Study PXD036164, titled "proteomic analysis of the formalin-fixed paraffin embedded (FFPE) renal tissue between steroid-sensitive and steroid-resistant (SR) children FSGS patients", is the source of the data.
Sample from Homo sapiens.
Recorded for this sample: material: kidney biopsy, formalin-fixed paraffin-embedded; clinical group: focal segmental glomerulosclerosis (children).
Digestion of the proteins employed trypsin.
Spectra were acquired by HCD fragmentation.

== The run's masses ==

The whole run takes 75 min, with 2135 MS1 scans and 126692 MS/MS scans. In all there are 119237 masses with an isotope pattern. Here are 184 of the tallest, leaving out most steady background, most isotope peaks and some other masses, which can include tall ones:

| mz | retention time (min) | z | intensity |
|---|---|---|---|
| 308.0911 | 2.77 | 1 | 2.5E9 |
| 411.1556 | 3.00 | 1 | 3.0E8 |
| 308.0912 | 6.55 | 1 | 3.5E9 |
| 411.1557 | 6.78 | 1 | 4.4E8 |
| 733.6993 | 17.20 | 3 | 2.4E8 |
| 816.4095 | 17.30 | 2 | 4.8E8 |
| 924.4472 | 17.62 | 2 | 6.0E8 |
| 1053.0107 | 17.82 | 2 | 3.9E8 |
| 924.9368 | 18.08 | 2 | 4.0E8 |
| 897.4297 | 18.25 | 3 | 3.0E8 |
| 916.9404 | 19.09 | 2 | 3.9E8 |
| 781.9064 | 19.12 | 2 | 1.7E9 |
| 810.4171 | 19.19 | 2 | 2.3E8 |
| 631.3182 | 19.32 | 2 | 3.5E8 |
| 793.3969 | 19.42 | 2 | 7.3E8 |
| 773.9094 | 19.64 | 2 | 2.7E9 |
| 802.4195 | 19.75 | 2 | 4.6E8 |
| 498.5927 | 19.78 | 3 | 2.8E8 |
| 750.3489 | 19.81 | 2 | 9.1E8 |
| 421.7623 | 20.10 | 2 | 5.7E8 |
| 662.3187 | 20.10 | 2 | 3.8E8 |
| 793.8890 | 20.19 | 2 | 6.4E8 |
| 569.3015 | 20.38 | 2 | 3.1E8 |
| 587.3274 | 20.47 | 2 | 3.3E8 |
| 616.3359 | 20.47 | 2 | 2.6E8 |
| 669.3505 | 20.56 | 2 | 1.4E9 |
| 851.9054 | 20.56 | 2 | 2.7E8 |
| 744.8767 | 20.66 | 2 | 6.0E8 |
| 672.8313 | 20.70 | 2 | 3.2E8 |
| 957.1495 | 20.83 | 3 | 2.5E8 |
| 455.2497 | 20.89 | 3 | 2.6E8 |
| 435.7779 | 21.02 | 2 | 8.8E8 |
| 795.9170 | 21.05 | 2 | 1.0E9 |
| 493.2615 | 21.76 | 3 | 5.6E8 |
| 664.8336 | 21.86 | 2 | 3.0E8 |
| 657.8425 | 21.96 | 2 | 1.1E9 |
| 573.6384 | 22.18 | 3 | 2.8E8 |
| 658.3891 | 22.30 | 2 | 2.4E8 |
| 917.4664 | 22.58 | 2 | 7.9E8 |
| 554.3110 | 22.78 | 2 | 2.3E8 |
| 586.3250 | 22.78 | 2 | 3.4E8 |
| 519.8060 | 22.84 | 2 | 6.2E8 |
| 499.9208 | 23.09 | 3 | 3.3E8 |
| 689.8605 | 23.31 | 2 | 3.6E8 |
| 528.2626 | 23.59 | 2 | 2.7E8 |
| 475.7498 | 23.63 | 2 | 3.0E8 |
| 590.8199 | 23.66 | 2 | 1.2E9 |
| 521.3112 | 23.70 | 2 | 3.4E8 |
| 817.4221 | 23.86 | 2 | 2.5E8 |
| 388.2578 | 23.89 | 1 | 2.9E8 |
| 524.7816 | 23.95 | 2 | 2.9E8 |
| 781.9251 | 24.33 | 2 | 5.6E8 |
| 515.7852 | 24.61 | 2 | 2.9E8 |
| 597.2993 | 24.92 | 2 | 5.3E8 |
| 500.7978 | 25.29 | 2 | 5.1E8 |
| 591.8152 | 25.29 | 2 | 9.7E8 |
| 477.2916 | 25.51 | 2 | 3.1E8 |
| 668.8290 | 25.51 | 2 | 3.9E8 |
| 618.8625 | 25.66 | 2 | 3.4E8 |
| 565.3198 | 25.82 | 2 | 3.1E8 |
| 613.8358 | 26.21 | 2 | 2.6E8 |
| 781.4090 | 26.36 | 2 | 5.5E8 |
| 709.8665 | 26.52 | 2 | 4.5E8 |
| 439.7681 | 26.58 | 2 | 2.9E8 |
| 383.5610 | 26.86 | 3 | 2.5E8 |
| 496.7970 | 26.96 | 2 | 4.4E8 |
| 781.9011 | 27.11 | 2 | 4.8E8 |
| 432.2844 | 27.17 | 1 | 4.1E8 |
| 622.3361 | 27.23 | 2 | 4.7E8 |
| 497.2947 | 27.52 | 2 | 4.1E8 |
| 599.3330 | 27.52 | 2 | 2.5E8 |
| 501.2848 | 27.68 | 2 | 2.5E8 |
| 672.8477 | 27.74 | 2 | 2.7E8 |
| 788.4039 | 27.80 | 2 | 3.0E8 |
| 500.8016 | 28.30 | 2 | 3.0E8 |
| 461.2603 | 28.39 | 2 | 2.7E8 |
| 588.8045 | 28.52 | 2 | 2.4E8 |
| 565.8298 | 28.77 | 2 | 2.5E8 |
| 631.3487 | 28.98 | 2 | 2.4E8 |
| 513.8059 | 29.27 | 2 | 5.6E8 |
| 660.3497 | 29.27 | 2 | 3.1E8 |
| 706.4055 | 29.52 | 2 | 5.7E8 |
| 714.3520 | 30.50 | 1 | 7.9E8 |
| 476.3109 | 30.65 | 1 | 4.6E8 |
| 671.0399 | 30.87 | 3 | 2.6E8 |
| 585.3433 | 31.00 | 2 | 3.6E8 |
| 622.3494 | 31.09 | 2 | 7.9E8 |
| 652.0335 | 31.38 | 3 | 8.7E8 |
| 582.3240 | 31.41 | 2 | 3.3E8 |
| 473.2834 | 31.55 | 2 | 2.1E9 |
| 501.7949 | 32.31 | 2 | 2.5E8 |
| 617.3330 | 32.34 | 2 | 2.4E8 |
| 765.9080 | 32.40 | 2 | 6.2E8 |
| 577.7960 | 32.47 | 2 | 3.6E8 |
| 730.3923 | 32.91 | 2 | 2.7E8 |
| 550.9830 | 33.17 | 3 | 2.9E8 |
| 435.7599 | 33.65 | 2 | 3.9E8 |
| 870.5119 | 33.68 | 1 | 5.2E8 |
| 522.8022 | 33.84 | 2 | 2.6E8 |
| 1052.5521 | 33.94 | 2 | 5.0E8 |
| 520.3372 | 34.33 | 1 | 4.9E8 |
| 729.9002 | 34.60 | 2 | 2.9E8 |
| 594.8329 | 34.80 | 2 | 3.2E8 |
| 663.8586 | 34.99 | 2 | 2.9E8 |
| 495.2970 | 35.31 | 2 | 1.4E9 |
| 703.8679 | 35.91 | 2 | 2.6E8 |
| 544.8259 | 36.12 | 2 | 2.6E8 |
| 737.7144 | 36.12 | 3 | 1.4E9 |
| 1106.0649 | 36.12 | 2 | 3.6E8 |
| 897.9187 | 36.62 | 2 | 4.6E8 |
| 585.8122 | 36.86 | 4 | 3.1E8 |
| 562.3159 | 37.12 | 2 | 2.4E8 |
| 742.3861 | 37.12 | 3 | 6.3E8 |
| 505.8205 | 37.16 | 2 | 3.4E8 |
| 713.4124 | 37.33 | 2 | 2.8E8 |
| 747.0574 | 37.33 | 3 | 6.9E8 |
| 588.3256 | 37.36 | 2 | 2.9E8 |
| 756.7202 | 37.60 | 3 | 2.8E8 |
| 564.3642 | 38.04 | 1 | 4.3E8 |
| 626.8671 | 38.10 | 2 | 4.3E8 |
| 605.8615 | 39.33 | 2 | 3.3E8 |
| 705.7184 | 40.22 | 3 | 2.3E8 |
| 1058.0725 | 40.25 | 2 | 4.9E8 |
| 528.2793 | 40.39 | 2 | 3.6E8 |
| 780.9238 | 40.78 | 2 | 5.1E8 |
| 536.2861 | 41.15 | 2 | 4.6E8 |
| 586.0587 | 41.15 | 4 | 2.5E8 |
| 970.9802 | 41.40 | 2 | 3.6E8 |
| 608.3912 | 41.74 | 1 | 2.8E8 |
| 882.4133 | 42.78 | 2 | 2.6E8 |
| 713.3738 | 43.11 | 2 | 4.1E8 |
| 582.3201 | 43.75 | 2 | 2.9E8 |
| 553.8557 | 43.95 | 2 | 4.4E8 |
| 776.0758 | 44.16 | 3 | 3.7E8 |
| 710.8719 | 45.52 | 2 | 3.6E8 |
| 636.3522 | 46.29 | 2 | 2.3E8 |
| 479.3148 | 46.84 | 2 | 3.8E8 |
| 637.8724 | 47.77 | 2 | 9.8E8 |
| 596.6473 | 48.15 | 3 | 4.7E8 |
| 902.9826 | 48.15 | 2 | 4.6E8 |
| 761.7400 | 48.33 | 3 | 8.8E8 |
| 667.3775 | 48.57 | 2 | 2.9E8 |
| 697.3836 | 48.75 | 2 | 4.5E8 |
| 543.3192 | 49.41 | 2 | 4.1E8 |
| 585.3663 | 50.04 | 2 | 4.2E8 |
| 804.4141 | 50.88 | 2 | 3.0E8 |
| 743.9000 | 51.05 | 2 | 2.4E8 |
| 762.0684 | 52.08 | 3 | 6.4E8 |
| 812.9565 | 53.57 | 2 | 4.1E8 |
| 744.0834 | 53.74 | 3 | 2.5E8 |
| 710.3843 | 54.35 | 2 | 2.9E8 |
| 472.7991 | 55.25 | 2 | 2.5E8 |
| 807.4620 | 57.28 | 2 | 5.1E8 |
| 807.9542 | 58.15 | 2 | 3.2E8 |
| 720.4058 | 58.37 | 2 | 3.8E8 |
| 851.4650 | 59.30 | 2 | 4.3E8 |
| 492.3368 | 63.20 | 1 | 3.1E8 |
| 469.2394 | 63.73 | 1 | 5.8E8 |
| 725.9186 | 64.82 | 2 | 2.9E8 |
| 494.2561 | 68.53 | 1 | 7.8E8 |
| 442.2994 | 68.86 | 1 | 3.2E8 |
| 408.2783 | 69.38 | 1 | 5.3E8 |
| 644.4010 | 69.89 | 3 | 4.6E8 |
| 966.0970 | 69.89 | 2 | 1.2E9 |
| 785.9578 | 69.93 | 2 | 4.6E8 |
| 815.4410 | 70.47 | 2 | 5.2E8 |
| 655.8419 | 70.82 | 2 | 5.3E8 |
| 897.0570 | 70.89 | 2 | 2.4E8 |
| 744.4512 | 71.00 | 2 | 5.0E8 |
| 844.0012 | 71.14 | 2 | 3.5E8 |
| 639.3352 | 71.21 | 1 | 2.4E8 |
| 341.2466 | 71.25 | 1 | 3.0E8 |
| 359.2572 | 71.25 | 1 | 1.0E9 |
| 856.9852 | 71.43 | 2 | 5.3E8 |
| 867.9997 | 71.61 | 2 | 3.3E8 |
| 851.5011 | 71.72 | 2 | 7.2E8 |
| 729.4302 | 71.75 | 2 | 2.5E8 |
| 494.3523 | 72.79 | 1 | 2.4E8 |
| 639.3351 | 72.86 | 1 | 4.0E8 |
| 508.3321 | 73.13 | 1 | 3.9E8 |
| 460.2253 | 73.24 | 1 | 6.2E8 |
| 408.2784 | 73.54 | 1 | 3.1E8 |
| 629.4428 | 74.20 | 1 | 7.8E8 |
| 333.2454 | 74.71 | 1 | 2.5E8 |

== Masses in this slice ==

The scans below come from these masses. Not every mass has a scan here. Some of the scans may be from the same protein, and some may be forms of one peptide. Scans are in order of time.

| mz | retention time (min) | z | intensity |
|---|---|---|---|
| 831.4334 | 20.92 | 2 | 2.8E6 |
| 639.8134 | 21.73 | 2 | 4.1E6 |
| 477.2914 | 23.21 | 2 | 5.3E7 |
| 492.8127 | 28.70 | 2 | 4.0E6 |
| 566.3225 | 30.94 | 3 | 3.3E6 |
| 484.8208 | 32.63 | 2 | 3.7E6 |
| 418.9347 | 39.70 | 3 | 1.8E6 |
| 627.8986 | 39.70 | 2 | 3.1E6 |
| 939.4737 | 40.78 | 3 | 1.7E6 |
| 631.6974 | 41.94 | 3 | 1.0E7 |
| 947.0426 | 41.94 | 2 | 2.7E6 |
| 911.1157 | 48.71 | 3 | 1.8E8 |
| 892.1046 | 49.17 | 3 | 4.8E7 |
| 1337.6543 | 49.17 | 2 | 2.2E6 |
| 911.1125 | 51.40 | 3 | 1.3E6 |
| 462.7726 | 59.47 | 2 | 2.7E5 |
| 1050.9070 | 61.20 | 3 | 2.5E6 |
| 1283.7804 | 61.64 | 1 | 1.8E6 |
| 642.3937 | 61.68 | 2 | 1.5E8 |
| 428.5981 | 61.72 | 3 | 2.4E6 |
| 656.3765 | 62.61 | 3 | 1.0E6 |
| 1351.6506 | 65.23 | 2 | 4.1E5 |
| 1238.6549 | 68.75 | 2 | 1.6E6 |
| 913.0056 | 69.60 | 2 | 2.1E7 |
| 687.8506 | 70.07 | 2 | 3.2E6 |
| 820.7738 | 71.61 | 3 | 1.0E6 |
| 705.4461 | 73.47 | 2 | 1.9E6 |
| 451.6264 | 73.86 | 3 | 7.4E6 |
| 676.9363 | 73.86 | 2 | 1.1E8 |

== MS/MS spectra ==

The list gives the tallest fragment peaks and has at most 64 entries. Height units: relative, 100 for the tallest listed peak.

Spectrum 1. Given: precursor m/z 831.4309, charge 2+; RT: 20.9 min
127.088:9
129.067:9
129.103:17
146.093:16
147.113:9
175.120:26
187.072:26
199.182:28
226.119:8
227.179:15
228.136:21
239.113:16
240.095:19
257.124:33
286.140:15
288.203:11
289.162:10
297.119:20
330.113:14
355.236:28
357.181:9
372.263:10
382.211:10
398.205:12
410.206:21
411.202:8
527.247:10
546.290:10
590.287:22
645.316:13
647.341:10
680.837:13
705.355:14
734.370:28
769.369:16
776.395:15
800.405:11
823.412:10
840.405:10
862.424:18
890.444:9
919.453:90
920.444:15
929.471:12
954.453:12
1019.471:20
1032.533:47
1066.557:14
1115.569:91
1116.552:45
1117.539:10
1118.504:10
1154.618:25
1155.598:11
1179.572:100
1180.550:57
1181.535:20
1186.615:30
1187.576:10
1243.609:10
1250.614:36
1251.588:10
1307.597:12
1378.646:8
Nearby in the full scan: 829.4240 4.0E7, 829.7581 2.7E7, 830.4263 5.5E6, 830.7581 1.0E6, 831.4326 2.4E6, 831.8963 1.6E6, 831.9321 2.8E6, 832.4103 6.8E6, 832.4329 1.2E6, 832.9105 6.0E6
Peak annotations: 175.120: y1 | 199.182: a2 | 227.179: b2 | 289.162: y2 | 355.236: b3 | 411.202: int(PQNA) | 590.287: y10^2 | 645.316: y11-H2O^2 | 769.369: y6 | 840.405: y7 | 954.453: y8 | 1115.569: y10-CH4SO | 1179.572: y10 | 1307.597: y11
Best candidate: LIQQPQNASM(ox)FVNR
Probability: 0.99
From: 4-aminobutyrate aminotransferase, mitochondrial (ABAT, P80404)

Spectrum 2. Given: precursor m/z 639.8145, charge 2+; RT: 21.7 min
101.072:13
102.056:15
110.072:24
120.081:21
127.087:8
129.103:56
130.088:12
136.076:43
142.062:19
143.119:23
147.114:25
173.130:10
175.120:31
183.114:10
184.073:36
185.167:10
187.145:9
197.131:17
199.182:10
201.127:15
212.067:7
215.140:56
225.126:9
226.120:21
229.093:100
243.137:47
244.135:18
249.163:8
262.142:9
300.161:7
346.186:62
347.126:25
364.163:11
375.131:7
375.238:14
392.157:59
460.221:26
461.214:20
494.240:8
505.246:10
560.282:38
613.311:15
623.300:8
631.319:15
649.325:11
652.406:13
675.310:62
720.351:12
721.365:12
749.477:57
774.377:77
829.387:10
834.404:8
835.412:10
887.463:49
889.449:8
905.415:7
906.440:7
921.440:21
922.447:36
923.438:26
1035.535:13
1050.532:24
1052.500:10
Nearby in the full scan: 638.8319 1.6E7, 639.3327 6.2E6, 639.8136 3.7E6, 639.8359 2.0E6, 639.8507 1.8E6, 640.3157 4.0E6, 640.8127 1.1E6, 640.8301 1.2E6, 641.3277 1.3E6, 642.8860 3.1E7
Peak annotations: 136.076: immonium Y | 175.120: y1 | 212.067: b2-NH3 | 229.093: b2 | 346.186: y3 | 364.163: a3 | 375.131: b3-NH3 | 392.157: b3 | 461.214: y4 | 505.246: b4 | 560.282: y5 | 675.310: y6 | 774.377: y7 | 887.463: y8 | 1050.532: y9
Best candidate: (cam)-GNYLVDVDGNR
Probability: 0.65
From: 4-aminobutyrate aminotransferase, mitochondrial (ABAT, P80404), if the peptide is right

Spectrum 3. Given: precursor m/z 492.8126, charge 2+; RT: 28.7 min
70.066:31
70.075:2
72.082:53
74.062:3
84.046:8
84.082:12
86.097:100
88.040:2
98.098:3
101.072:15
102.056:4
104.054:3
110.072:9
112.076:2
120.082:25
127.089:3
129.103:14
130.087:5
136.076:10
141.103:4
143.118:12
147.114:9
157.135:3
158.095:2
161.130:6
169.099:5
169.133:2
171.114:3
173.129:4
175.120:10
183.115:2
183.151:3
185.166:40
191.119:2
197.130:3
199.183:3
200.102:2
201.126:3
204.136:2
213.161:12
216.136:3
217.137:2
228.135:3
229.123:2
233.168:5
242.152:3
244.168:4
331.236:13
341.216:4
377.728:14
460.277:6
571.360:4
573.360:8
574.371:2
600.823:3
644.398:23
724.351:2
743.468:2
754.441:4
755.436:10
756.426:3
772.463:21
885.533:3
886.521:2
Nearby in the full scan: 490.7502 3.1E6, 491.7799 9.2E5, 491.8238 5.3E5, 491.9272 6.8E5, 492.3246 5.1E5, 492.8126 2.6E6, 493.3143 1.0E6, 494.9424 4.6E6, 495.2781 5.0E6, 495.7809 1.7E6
Peak annotations: 72.082: immonium V | 84.046: immonium E-H2O | 86.097: immonium L/I | 101.072: immonium Q | 102.056: immonium E | 143.118: y1-H2O | 161.130: y1 | 171.114: int(GL) | 185.166: a2 | 200.102: int(QA) | 213.161: b2 | 242.152: int(LQ) | 331.236: y3 | 341.216: b3 | 377.728: y7-H2O^2 | 460.277: y4 | 573.360: y5 | 644.398: y6 | 754.441: y7-H2O | 755.436: y7-NH3 | 772.463: y7 | 885.533: y8
Best candidate: VLQALEGLK(me)
Probability: 0.30
Other candidates: VLQALE(me)GLK - 0.15
Positional isomers that this scan does not fully resolve.
From: Small ribosomal subunit protein eS19 (RPS19, P39019), if the peptide is right

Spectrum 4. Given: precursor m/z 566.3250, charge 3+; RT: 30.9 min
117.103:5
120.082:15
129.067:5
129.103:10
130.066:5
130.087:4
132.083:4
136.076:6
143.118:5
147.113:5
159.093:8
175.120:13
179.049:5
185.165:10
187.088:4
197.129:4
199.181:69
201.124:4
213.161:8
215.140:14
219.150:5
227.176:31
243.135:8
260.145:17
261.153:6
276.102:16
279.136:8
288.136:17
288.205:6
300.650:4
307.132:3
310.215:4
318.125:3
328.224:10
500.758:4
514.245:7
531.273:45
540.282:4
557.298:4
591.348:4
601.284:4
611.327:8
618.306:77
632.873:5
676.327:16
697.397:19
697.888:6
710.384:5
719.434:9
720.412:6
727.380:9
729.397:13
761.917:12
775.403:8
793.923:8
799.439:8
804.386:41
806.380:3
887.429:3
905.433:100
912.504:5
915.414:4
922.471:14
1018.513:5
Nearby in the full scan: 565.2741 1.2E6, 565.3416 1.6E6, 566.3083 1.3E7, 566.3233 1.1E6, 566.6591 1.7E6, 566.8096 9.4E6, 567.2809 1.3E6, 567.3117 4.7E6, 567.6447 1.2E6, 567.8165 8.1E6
Peak annotations: no ion series assigned
Best candidate: no confident match

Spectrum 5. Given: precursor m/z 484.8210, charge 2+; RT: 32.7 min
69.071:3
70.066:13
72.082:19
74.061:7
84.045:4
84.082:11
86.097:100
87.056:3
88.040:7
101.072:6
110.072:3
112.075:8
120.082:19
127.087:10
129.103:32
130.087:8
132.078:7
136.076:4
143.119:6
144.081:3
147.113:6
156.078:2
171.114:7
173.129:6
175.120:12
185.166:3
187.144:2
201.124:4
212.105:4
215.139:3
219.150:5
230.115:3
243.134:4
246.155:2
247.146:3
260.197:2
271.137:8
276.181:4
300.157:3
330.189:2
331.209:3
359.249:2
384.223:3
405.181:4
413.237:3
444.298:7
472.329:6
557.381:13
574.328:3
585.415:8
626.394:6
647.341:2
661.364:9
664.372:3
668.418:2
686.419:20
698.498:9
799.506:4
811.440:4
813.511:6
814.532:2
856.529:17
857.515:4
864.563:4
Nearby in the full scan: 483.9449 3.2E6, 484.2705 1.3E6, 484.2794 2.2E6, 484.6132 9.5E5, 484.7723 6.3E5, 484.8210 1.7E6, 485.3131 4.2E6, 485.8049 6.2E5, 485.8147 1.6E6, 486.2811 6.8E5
Peak annotations: 84.082: immonium K-NH3 | 86.097: immonium L/I | 87.056: immonium N | 175.120: y1 | 246.155: y2 | 271.137: b2 | 384.223: b3 | 472.329: y4 | 585.415: y5 | 698.498: y6
Best candidate: (fo)-NKLILIAR
Probability: 0.40
Other candidates: NK(fo)LILIAR - 0.15
Positional isomers that this scan does not fully resolve.
From: 4-aminobutyrate aminotransferase, mitochondrial (ABAT, P80404), if the peptide is right

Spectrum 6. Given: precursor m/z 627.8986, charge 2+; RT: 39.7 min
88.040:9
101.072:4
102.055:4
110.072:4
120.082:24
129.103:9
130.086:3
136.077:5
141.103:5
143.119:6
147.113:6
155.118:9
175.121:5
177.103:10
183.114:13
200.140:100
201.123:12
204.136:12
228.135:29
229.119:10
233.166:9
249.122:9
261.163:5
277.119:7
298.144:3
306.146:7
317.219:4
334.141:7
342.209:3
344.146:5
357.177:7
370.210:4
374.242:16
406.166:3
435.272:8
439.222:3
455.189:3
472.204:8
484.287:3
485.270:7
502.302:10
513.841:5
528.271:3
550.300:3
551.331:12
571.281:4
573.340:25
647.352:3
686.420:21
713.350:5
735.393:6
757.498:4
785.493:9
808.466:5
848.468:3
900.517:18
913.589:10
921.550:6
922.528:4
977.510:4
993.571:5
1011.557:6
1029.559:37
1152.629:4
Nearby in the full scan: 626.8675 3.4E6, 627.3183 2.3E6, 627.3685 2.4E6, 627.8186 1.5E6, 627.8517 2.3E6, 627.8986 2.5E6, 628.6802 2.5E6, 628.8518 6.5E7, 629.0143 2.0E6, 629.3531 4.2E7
Peak annotations: 101.072: immonium Q | 102.055: immonium E | 129.103: y1-H2O | 130.086: y1-NH3 | 147.113: y1 | 201.123: a2 | 204.136: y2 | 229.119: b2 | 513.841: y10^2 | 757.498: y7
Best candidate: VEVAVKQIIAGK
Probability: 0.90
From: Acetoacetyl-CoA synthetase (AACS, Q86V21)
Looks chimeric with: NIEDVIAQGIGK, charge 2, m/z 628.85; its peaks: 228.135: b2 | 317.219: y3 | 357.177: b3 | 374.242: y4 | 472.204: b4 | 502.302: y5 | 571.281: b5 | 573.340: y6 | 686.420: y7 | 785.493: y8 | 900.517: y9 | 1029.559: y10

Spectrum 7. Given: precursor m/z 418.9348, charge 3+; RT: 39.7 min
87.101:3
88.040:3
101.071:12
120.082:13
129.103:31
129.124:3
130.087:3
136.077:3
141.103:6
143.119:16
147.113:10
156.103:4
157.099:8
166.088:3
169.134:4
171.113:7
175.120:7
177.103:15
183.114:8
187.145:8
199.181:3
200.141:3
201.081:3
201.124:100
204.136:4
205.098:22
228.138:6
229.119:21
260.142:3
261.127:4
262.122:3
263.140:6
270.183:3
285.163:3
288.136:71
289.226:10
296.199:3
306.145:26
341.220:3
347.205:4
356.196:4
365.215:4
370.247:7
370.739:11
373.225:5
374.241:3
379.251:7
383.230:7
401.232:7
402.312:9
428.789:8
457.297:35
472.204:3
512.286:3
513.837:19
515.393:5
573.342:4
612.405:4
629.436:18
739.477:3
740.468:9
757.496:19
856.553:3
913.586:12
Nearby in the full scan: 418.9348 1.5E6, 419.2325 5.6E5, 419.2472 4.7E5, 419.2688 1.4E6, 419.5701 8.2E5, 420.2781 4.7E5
The same neutral mass as scan 6, at another charge and at about the same time. Shared peaks include scan 6's b2, y1, y2, y7 and y10^2.
Peak annotations: 101.071: immonium Q | 129.103: y1-H2O | 130.087: y1-NH3 | 147.113: y1 | 201.124: a2 | 204.136: y2 | 229.119: b2 | 270.183: int(VAV) | 370.247: y4-H2O | 370.739: y7-NH3^2 | 379.251: y7^2 | 428.789: y8^2 | 513.837: y10^2 | 740.468: y7-NH3 | 757.496: y7 | 856.553: y8
Best candidate: VEVAVKQIIAGK
Probability: 0.90
From: Acetoacetyl-CoA synthetase (AACS, Q86V21)

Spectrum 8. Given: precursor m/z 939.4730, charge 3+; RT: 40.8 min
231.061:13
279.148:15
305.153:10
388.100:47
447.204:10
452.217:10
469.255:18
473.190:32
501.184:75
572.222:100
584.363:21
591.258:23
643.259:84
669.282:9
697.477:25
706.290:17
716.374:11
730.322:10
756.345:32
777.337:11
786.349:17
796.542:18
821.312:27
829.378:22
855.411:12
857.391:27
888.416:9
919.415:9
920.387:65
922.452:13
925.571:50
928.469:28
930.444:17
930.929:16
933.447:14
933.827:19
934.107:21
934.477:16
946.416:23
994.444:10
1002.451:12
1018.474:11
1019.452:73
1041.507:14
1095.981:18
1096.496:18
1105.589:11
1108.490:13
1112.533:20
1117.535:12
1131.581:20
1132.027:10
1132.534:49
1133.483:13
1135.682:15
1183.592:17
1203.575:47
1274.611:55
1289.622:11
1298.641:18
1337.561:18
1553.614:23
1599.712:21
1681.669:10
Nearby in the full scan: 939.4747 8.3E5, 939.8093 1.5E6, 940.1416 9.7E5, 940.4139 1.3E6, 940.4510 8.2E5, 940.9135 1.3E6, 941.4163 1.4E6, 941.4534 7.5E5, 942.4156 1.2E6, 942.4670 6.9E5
Peak annotations: 469.255: y3 | 669.282: y12^2 | 697.477: b7 | 786.349: y6 | 796.542: b8 | 857.391: y7 | 925.571: b9 | 933.447: precursor-H2O^3 | 946.416: y17^2 | 994.444: y8 | 1108.490: y9 | 1337.561: y12 | 1553.614: y14 | 1681.669: y15
Best candidate: K(me)TVAGIIVEPIQSEGGDNHASDDFFR
Probability: 0.35
From: 4-aminobutyrate aminotransferase, mitochondrial (ABAT, P80404), if the peptide is right

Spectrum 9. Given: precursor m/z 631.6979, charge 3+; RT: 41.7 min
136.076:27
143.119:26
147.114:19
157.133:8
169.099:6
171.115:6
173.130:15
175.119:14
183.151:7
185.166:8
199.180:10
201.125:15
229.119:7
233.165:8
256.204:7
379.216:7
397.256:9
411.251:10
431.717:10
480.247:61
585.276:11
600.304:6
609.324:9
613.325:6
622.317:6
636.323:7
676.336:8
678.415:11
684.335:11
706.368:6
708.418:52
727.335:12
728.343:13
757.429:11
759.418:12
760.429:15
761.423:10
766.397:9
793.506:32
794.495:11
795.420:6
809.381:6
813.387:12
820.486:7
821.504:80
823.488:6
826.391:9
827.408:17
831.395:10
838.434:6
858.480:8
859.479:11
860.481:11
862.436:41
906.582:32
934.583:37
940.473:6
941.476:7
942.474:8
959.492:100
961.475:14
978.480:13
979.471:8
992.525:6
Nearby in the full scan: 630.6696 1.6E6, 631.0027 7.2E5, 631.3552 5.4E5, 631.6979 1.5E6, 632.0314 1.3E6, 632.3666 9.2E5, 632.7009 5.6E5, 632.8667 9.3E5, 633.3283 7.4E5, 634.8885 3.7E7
Peak annotations: 143.119: int(LG-CO) | 147.114: y1 | 169.099: int(PA) | 171.115: int(LG) | 201.125: int(VE-CO) | 229.119: int(VE) | 411.251: b8^2 | 431.717: y7^2 | 480.247: y8^2 | 613.325: y11-NH3^2 | 636.323: y5 | 684.335: int(PPENFV) | 708.418: b7 | 793.506: a8 | 821.504: b8 | 862.436: y7 | 934.583: b9 | 941.476: y8-H2O | 942.474: y8-NH3 | 959.492: y8
Best candidate: VNRPALGILPPENFVEK
Probability: 0.90
From: 4-aminobutyrate aminotransferase, mitochondrial (ABAT, P80404)

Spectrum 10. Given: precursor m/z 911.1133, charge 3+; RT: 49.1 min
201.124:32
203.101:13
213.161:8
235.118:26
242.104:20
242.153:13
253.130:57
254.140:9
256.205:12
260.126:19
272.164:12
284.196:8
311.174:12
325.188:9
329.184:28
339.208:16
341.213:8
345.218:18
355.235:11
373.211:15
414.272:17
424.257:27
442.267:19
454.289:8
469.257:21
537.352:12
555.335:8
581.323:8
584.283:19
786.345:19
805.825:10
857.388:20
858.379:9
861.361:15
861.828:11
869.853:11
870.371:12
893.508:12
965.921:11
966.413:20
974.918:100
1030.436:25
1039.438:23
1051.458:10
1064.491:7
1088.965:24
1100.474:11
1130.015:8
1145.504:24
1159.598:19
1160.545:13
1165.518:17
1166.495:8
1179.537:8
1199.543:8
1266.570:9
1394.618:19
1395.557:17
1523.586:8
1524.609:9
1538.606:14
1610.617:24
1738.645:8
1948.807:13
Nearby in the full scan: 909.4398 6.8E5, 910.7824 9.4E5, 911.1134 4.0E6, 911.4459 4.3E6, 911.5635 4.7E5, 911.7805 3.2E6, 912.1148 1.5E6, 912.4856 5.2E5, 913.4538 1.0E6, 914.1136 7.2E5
Peak annotations: 201.124: b2 | 213.161: int(IV) | 272.164: b3 | 284.196: int(GII) | 311.174: b4-H2O | 329.184: b4 | 355.235: int(AGII) | 414.272: a5 | 424.257: b5-H2O | 442.267: b5 | 469.257: y3 | 584.283: y4 | 786.345: y6 | 805.825: y14^2 | 857.388: y7 | 869.853: y15^2 | 965.921: y17-H2O^2 | 966.413: y17-NH3^2 | 974.918: y17^2 | 1030.436: y18-H2O^2 | 1039.438: y18^2 | 1051.458: y8 | 1088.965: y19^2 | 1145.504: y20^2 | 1165.518: y9 | 1523.586: y13 | 1610.617: y14 | 1948.807: y17
Best candidate: TVAGIIVEPIQSEGGDNH(cam)ASDDFFR
Probability: 0.90
From: 4-aminobutyrate aminotransferase, mitochondrial (ABAT, P80404)

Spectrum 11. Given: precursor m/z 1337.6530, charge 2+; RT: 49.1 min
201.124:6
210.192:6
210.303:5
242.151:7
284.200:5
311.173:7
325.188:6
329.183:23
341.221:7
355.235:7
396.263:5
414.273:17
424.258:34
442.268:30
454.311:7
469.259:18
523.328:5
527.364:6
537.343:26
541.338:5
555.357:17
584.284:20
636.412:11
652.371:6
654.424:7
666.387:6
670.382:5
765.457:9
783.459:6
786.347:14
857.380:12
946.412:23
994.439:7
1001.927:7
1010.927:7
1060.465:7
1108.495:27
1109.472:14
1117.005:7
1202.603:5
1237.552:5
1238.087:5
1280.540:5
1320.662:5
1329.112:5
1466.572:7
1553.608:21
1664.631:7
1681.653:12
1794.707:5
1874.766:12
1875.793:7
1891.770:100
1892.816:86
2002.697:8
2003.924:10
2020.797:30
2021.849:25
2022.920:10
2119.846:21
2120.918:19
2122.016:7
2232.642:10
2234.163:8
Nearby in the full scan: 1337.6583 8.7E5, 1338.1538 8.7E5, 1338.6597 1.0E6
Relative to scan 10, the neutral mass is about 57.03 Da lighter. Recurring here: scan 10's b2, b4, b5, y3, y4, y6 and y7. Shifted by that mass, divided by the ion's charge: that scan's y8 to 994.439, y9 to 1108.495, y13 to 1466.572, y14 to 1553.608, y17^2 to 946.412.
Peak annotations: 201.124: b2 | 242.151: int(IQ) | 284.200: int(GII) | 311.173: b4-H2O | 329.183: b4 | 341.221: int(VAGI) | 355.235: int(AGII) | 414.273: a5 | 424.258: b5-H2O | 442.268: b5 | 469.259: y3 | 537.343: b6-H2O | 555.357: b6 | 584.284: y4 | 636.412: b7-H2O | 654.424: b7 | 765.457: b8-H2O | 783.459: b8 | 786.347: y6 | 857.380: y7 | 946.412: y17^2 | 994.439: y8 | 1001.927: y18-H2O^2 | 1010.927: y18^2 | 1060.465: y19^2 | 1108.495: y9 | 1117.005: y20^2 | 1280.540: y11 | 1329.112: precursor-NH3^2 | 1466.572: y13 | 1553.608: y14 | 1664.631: y15-NH3 | 1681.653: y15 | 1874.766: y17-NH3
Best candidate: TVAGIIVEPIQSEGGDNHASDDFFR
Probability: 0.99
From: 4-aminobutyrate aminotransferase, mitochondrial (ABAT, P80404)

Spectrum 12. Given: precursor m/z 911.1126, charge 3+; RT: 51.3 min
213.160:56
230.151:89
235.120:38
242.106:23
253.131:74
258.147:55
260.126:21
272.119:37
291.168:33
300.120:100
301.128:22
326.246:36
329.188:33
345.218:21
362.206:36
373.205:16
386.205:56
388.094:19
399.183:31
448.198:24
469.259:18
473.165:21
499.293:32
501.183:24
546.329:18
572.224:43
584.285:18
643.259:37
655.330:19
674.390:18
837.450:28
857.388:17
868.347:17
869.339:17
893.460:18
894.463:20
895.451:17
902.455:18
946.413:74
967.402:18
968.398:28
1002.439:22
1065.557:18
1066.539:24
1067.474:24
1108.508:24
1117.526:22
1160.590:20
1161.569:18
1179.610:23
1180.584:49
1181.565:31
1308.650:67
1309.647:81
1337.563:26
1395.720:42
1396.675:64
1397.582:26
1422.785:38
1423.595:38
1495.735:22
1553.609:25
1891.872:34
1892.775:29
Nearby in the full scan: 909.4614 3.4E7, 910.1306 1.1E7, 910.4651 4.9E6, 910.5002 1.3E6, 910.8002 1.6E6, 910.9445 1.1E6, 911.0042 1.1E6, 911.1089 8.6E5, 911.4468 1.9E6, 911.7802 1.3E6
Peak annotations: 230.151: a2 | 258.147: b2 | 326.246: int(IIV) | 329.188: b3 | 386.205: b4 | 469.259: y3 | 499.293: b5 | 584.285: y4 | 857.388: y7 | 946.413: y17^2 | 1002.439: y18-NH3^2 | 1108.508: y20-NH3^2 | 1337.563: y12 | 1553.609: y14 | 1891.872: y17
Best candidate: (cam)-TVAGIIVEPIQSEGGDNHASDDFFR
Probability: 0.35
From: 4-aminobutyrate aminotransferase, mitochondrial (ABAT, P80404), if the peptide is right

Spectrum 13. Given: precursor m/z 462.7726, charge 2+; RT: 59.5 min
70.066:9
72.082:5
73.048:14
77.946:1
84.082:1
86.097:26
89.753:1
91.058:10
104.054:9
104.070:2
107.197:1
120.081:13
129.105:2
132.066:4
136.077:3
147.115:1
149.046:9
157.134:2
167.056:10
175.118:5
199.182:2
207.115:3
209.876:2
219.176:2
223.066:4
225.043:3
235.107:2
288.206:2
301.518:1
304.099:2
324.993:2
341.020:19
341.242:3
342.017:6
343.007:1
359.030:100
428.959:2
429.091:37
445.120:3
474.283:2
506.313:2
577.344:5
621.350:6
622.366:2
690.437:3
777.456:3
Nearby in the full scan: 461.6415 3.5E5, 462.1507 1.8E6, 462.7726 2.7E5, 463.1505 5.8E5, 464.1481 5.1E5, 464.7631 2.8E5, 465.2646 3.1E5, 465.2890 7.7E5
Peak annotations: 86.097: immonium L/I | 120.081: immonium F | 175.118: y1 | 207.115: a2 | 235.107: b2 | 288.206: y2 | 506.313: y4 | 577.344: y5 | 690.437: y6 | 777.456: y7
Best candidate: FSLAAFLR
Probability: 0.99
From: Cytoplasmic dynein 2 heavy chain 1 (DYNC2H1, Q8NCM8)

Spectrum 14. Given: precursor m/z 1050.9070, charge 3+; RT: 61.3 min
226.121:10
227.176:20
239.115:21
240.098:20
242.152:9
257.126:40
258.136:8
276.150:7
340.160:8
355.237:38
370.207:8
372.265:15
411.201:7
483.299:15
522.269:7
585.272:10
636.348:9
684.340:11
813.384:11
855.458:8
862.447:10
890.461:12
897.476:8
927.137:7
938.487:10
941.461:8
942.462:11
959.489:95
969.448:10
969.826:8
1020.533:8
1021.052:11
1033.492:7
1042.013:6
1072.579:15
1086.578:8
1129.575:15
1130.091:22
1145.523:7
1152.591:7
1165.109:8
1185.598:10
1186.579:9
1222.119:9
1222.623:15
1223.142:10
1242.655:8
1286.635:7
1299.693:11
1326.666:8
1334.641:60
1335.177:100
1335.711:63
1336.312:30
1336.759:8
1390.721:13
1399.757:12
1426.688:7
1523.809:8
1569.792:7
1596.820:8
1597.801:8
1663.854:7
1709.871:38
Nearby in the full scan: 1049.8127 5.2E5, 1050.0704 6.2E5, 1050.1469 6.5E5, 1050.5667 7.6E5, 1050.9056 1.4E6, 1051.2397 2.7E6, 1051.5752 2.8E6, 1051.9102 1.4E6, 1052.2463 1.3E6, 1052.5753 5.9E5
Peak annotations: 227.176: b2 | 242.152: int(ALG) | 276.150: y2 | 340.160: int(PQN) | 355.237: b3 | 411.201: int(PQNA) | 483.299: b4 | 585.272: int(PPENF) | 636.348: y5 | 684.340: int(PPENFV) | 862.447: y7 | 941.461: y8-H2O | 942.462: y8-NH3 | 959.489: y8 | 1072.579: y9 | 1165.109: y21^2 | 1242.655: y11
Best candidate: LIQQPQNASMFVNRPALGILPPENFVEK
Probability: 0.90
From: 4-aminobutyrate aminotransferase, mitochondrial (ABAT, P80404)

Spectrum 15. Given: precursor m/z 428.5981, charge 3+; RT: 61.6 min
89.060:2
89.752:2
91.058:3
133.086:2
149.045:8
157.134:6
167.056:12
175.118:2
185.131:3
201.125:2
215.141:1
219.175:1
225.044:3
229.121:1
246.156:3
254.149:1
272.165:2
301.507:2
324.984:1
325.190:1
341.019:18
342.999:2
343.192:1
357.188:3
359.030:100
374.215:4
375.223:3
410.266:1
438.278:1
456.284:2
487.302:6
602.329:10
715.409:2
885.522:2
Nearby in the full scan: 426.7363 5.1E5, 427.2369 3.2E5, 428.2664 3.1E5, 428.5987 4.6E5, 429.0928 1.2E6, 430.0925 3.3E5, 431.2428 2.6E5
Peak annotations: 157.134: a2 | 175.118: y1 | 185.131: b2 | 246.156: y2 | 357.188: y3-NH3 | 374.215: y3 | 438.278: b5-H2O | 456.284: b5 | 487.302: y4 | 602.329: y5 | 715.409: y6 | 885.522: y8
Best candidate: ALLTGLLDLQAR
Probability: 0.99
From: 4-aminobutyrate aminotransferase, mitochondrial (ABAT, P80404)

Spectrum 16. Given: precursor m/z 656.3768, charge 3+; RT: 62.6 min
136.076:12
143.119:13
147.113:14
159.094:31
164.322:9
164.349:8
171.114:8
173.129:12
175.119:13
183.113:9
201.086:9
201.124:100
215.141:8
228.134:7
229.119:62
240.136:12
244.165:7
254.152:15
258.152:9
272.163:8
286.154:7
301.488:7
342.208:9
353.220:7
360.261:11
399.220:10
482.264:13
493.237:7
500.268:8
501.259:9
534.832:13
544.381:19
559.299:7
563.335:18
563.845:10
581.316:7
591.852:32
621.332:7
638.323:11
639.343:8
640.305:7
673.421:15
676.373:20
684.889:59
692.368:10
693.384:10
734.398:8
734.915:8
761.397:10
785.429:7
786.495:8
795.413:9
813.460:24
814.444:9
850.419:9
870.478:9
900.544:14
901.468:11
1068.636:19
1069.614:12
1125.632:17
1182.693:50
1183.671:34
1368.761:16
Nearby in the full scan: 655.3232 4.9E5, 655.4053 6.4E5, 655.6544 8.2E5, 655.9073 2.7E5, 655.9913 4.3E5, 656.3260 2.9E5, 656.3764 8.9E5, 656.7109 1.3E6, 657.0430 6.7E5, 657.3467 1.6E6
Peak annotations: 143.119: int(LG-CO) | 147.113: y1 | 159.094: immonium W | 171.114: int(LG) | 201.086: int(EA) | 201.124: a2 | 228.134: int(NL) | 229.119: b2 | 254.152: int(LGT-H2O) | 272.163: int(LGT) | 286.154: int(VW) | 342.208: b3 | 360.261: y3 | 399.220: b4 | 482.264: b5-H2O | 500.268: b5 | 534.832: y10^2 | 544.381: y5 | 563.335: y11^2 | 591.852: y12^2 | 673.421: y6 | 676.373: y13-NH3^2 | 684.889: y13^2 | 785.429: b7 | 786.495: y7 | 813.460: y16^2 | 900.544: y8 | 1068.636: y10 | 1182.693: y12 | 1368.761: y13
Best candidate: DLLGTVWGGPANLEAIAK(me)K
Probability: 0.85
From: Ethylmalonyl-CoA decarboxylase (ECHDC1, Q9NTX5)

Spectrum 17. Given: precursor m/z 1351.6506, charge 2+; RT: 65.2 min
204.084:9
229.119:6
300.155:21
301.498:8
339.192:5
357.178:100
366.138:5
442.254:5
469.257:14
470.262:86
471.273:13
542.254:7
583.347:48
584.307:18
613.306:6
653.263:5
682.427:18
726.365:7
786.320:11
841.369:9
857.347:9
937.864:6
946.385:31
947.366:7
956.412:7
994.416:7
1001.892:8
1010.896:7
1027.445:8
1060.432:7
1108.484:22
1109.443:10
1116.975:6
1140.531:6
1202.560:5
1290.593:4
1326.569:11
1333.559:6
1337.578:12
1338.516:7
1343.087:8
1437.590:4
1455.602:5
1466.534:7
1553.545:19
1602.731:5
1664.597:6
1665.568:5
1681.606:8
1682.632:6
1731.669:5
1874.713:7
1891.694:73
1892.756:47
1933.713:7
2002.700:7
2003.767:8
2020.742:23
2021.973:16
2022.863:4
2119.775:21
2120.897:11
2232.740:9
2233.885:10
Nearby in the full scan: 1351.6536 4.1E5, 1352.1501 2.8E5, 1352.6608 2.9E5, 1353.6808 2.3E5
Peak annotations: 229.119: b2 | 300.155: b3 | 357.178: b4 | 469.257: y3 | 470.262: b5 | 583.347: b6 | 1108.484: y9
Best candidate: (fo)-TVAGIIVEPIQSEGGDNHASDDFFR
Probability: 0.40
From: 4-aminobutyrate aminotransferase, mitochondrial (ABAT, P80404), if the peptide is right

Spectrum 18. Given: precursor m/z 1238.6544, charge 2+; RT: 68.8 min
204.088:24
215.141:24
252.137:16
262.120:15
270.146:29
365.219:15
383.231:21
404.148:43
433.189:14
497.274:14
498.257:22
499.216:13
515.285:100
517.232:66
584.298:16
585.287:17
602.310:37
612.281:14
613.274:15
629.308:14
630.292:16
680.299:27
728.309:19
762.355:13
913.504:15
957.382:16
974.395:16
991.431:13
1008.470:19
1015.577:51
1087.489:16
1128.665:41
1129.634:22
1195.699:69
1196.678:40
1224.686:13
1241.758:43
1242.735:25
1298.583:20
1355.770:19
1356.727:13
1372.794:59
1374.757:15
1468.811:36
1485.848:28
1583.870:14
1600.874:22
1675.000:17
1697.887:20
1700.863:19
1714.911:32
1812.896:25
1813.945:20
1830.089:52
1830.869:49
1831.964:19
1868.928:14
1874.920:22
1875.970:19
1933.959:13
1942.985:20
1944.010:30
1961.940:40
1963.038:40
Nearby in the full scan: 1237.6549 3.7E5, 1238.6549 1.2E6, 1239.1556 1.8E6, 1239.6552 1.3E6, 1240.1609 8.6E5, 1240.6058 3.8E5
Peak annotations: 404.148: b3 | 499.216: b4-H2O | 517.232: b4 | 680.299: b5 | 1008.470: b8 | 1468.811: y14
Best candidate: (fo)-M(ox)LDLYSQISSVPIGYSHPALLK
Probability: 0.40
From: 4-aminobutyrate aminotransferase, mitochondrial (ABAT, P80404), if the peptide is right

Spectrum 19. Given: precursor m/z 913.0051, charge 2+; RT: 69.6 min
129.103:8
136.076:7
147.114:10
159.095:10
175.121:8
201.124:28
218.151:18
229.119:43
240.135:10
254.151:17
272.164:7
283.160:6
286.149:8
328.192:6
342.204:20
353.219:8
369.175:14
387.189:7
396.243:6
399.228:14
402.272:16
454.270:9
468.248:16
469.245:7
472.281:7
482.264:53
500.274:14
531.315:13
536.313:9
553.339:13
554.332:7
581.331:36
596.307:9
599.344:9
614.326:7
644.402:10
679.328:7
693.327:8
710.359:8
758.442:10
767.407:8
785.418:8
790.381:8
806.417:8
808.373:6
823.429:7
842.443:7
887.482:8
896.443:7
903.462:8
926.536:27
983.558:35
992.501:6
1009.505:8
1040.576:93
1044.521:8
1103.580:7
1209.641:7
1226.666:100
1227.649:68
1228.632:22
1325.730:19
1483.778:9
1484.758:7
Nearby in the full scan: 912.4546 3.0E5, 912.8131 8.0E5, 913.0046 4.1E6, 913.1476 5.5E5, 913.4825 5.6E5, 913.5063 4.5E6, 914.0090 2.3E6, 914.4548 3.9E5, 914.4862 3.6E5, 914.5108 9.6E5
Relative to scan 16, this peptide measures about 142.11 Da lighter. The peaks in common include that scan's b2, b3, b4, b5, b7 and y1. Moved by the same mass: scan 16's y3 to 218.151 (y2 here), y5 to 402.272 (y4 here), y6 to 531.315 (y5 here), y8 to 758.442 (y7 here), y10 to 926.536 (y9 here).
Peak annotations: 129.103: y1-H2O | 147.114: y1 | 159.095: immonium W | 201.124: a2 | 218.151: y2 | 229.119: b2 | 254.151: int(LGT-H2O) | 272.164: int(LGT) | 342.204: b3 | 399.228: b4 | 402.272: y4 | 472.281: a5 | 482.264: b5-H2O | 500.274: b5 | 531.315: y5 | 581.331: b6-H2O | 596.307: int(PANLEA) | 599.344: b6 | 644.402: y6 | 758.442: y7 | 767.407: b7-H2O | 785.418: b7 | 842.443: b8 | 926.536: y9 | 983.558: y10 | 1040.576: y11 | 1209.641: y12-NH3 | 1226.666: y12 | 1325.730: y13
Best candidate: DLLGTVWGGPANLEAIAK
Probability: 0.99
From: Ethylmalonyl-CoA decarboxylase (ECHDC1, Q9NTX5)

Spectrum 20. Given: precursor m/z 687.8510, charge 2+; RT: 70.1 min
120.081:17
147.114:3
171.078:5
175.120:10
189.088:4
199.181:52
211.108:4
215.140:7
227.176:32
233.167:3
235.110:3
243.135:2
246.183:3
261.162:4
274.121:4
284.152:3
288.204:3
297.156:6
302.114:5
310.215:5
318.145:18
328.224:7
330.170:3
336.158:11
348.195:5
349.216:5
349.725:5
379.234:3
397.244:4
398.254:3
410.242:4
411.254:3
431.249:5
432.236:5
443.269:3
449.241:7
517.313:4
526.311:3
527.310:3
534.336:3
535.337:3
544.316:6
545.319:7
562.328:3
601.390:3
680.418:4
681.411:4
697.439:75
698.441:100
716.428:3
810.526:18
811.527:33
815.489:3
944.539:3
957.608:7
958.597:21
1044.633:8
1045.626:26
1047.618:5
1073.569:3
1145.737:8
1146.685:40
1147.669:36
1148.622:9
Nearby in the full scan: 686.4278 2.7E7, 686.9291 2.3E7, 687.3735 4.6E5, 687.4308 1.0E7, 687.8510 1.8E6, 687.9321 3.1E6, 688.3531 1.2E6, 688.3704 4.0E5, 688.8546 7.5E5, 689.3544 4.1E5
Peak annotations: 147.114: y1 | 246.183: y2 | 274.121: a2 | 302.114: b2 | 716.428: y6 | 815.489: y7 | 944.539: y8 | 1073.569: y9
Best candidate: (fo)-C(cam)LEEVEDLIVK
Probability: 0.40
From: 4-aminobutyrate aminotransferase, mitochondrial (ABAT, P80404), if the peptide is right

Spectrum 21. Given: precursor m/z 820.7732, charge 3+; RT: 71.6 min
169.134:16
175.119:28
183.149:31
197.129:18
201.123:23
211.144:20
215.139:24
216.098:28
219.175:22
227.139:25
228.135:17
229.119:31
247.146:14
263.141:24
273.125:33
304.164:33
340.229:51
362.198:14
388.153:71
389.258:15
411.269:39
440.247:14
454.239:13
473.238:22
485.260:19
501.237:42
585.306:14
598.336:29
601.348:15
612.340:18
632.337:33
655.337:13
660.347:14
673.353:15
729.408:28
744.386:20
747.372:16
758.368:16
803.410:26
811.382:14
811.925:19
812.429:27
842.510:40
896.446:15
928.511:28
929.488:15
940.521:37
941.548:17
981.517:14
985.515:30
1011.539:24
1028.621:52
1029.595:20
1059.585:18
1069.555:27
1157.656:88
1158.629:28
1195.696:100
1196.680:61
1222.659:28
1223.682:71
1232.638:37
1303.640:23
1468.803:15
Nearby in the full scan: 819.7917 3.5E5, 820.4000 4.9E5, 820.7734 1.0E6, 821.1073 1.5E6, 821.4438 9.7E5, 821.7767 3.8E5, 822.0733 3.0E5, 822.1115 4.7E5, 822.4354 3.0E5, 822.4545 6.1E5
Peak annotations: 273.125: b2 | 388.153: b3 | 473.238: a4 | 501.237: b4 | 598.336: y11^2 | 928.511: y8 | 1195.696: y11 | 1468.803: y14
Best candidate: (fo)-MLDLYSQISSVPIGYSHPALLK
Probability: 0.40
From: 4-aminobutyrate aminotransferase, mitochondrial (ABAT, P80404), if the peptide is right

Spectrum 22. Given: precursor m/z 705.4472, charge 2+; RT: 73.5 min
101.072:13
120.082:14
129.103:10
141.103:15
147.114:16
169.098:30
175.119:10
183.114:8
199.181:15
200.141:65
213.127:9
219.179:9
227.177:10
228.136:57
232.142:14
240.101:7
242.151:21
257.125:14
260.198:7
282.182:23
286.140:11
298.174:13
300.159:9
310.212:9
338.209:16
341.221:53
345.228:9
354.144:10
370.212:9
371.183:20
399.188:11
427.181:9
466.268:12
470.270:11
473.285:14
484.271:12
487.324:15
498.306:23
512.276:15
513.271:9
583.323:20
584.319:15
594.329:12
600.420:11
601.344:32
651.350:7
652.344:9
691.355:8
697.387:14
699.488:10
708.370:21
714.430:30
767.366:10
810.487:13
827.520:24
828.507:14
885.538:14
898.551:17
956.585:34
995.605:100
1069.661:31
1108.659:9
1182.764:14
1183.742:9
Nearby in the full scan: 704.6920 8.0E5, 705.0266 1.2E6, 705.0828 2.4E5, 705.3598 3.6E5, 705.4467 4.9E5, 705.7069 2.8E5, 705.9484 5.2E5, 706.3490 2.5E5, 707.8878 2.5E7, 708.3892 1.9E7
Peak annotations: 129.103: y1-H2O | 147.114: y1 | 200.141: a2 | 228.136: b2 | 260.198: y2 | 341.221: b3 | 470.270: y8-NH3^2 | 487.324: y4 | 513.271: int(E(cam)VIN) | 600.420: y5 | 699.488: y6 | 810.487: b7 | 885.538: y7 | 956.585: y8 | 1069.661: y9 | 1182.764: y10
Best candidate: NLLLAE(cam)VINIIK
Probability: 0.75
From: 4-aminobutyrate aminotransferase, mitochondrial (ABAT, P80404), if the peptide is right

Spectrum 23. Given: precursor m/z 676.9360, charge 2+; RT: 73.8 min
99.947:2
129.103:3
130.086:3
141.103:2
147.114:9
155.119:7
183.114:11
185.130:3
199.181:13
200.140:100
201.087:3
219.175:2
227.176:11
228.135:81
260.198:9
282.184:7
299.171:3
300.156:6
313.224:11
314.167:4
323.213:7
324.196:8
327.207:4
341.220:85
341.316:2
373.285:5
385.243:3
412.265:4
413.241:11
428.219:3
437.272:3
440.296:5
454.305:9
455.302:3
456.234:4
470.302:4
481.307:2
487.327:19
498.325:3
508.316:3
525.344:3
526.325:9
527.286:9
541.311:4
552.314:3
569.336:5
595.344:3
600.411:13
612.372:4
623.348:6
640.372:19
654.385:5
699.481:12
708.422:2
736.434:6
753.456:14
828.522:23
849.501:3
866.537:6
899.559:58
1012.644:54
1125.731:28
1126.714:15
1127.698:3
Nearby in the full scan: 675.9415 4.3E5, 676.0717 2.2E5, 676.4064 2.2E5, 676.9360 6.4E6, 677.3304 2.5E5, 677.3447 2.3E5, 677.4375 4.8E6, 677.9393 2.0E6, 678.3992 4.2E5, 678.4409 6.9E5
Peak annotations: 129.103: y1-H2O | 130.086: y1-NH3 | 147.114: y1 | 185.130: int(LA) | 199.181: int(LL-CO) | 200.140: a2 | 201.087: int(AE) | 227.176: int(LL) | 228.135: b2 | 260.198: y2 | 300.156: int(AEV) | 313.224: a3 | 323.213: b3-H2O | 324.196: b3-NH3 | 327.207: int(VIN) | 341.220: b3 | 373.285: y3 | 413.241: int(LAEV) | 454.305: b4 | 470.302: y4-NH3 | 487.327: y4 | 508.316: b5-NH3 | 525.344: b5 | 600.411: y5 | 654.385: b6 | 699.481: y6 | 736.434: b7-NH3 | 753.456: b7 | 828.522: y7 | 866.537: b8 | 899.559: y8 | 1012.644: y9 | 1125.731: y10
Best candidate: NLLLAEVINIIK
Probability: 0.99
From: 4-aminobutyrate aminotransferase, mitochondrial (ABAT, P80404)

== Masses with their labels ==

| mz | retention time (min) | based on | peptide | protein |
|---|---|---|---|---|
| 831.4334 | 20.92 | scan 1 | LIQQPQNASM(ox)FVNR | ABAT |
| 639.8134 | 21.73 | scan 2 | (cam)-GNYLVDVDGNR (uncertain) | ABAT, if the peptide is right |
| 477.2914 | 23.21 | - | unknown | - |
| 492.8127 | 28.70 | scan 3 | VLQALEGLK(me) (only a guess) | RPS19, if the peptide is right |
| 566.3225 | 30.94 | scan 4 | unknown | - |
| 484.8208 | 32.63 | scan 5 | (fo)-NKLILIAR (only a guess) | ABAT, if the peptide is right |
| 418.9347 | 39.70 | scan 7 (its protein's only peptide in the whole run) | VEVAVKQIIAGK | AACS (rests on one peptide) |
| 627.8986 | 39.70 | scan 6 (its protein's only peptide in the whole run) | VEVAVKQIIAGK | AACS (rests on one peptide) |
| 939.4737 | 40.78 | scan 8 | K(me)TVAGIIVEPIQSEGGDNHASDDFFR (only a guess) | ABAT, if the peptide is right |
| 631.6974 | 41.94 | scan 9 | VNRPALGILPPENFVEK | ABAT |
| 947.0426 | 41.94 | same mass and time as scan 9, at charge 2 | VNRPALGILPPENFVEK | ABAT |
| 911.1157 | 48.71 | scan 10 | TVAGIIVEPIQSEGGDNH(cam)ASDDFFR | ABAT |
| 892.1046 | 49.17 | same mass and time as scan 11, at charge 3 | TVAGIIVEPIQSEGGDNHASDDFFR | ABAT |
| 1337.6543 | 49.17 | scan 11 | TVAGIIVEPIQSEGGDNHASDDFFR | ABAT |
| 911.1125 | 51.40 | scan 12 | (cam)-TVAGIIVEPIQSEGGDNHASDDFFR (only a guess) | ABAT, if the peptide is right |
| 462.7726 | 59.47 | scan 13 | FSLAAFLR | DYNC2H1 |
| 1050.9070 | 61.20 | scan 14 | LIQQPQNASMFVNRPALGILPPENFVEK | ABAT |
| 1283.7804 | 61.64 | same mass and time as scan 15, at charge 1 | ALLTGLLDLQAR | ABAT |
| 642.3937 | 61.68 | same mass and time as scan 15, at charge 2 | ALLTGLLDLQAR | ABAT |
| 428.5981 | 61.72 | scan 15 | ALLTGLLDLQAR | ABAT |
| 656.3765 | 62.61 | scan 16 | DLLGTVWGGPANLEAIAK(me)K | ECHDC1 |
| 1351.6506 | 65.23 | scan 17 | (fo)-TVAGIIVEPIQSEGGDNHASDDFFR (only a guess) | ABAT, if the peptide is right |
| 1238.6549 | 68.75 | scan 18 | (fo)-M(ox)LDLYSQISSVPIGYSHPALLK (only a guess) | ABAT, if the peptide is right |
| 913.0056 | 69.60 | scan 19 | DLLGTVWGGPANLEAIAK | ECHDC1 |
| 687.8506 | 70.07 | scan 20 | (fo)-C(cam)LEEVEDLIVK (only a guess) | ABAT, if the peptide is right |
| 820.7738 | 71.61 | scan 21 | (fo)-MLDLYSQISSVPIGYSHPALLK (only a guess) | ABAT, if the peptide is right |
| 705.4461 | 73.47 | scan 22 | NLLLAE(cam)VINIIK (uncertain) | ABAT, if the peptide is right |
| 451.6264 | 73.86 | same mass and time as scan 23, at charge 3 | NLLLAEVINIIK | ABAT |
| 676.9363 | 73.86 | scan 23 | NLLLAEVINIIK | ABAT |

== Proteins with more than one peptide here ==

- Scans 1, 9, 10, 11, 14, 15 and 23: 6 peptides of 4-aminobutyrate aminotransferase, mitochondrial (ABAT, P80404). These scans cover residues 115-142, 286-310, 389-400 and 414-425 of its 500 residues. Scans 2, 5, 8, 12, 17, 18, 20, 21 and 22 may belong here too.
- Scans 16 and 19: 2 peptides of Ethylmalonyl-CoA decarboxylase (ECHDC1, Q9NTX5). These scans cover residues 284-302 of its 307 residues.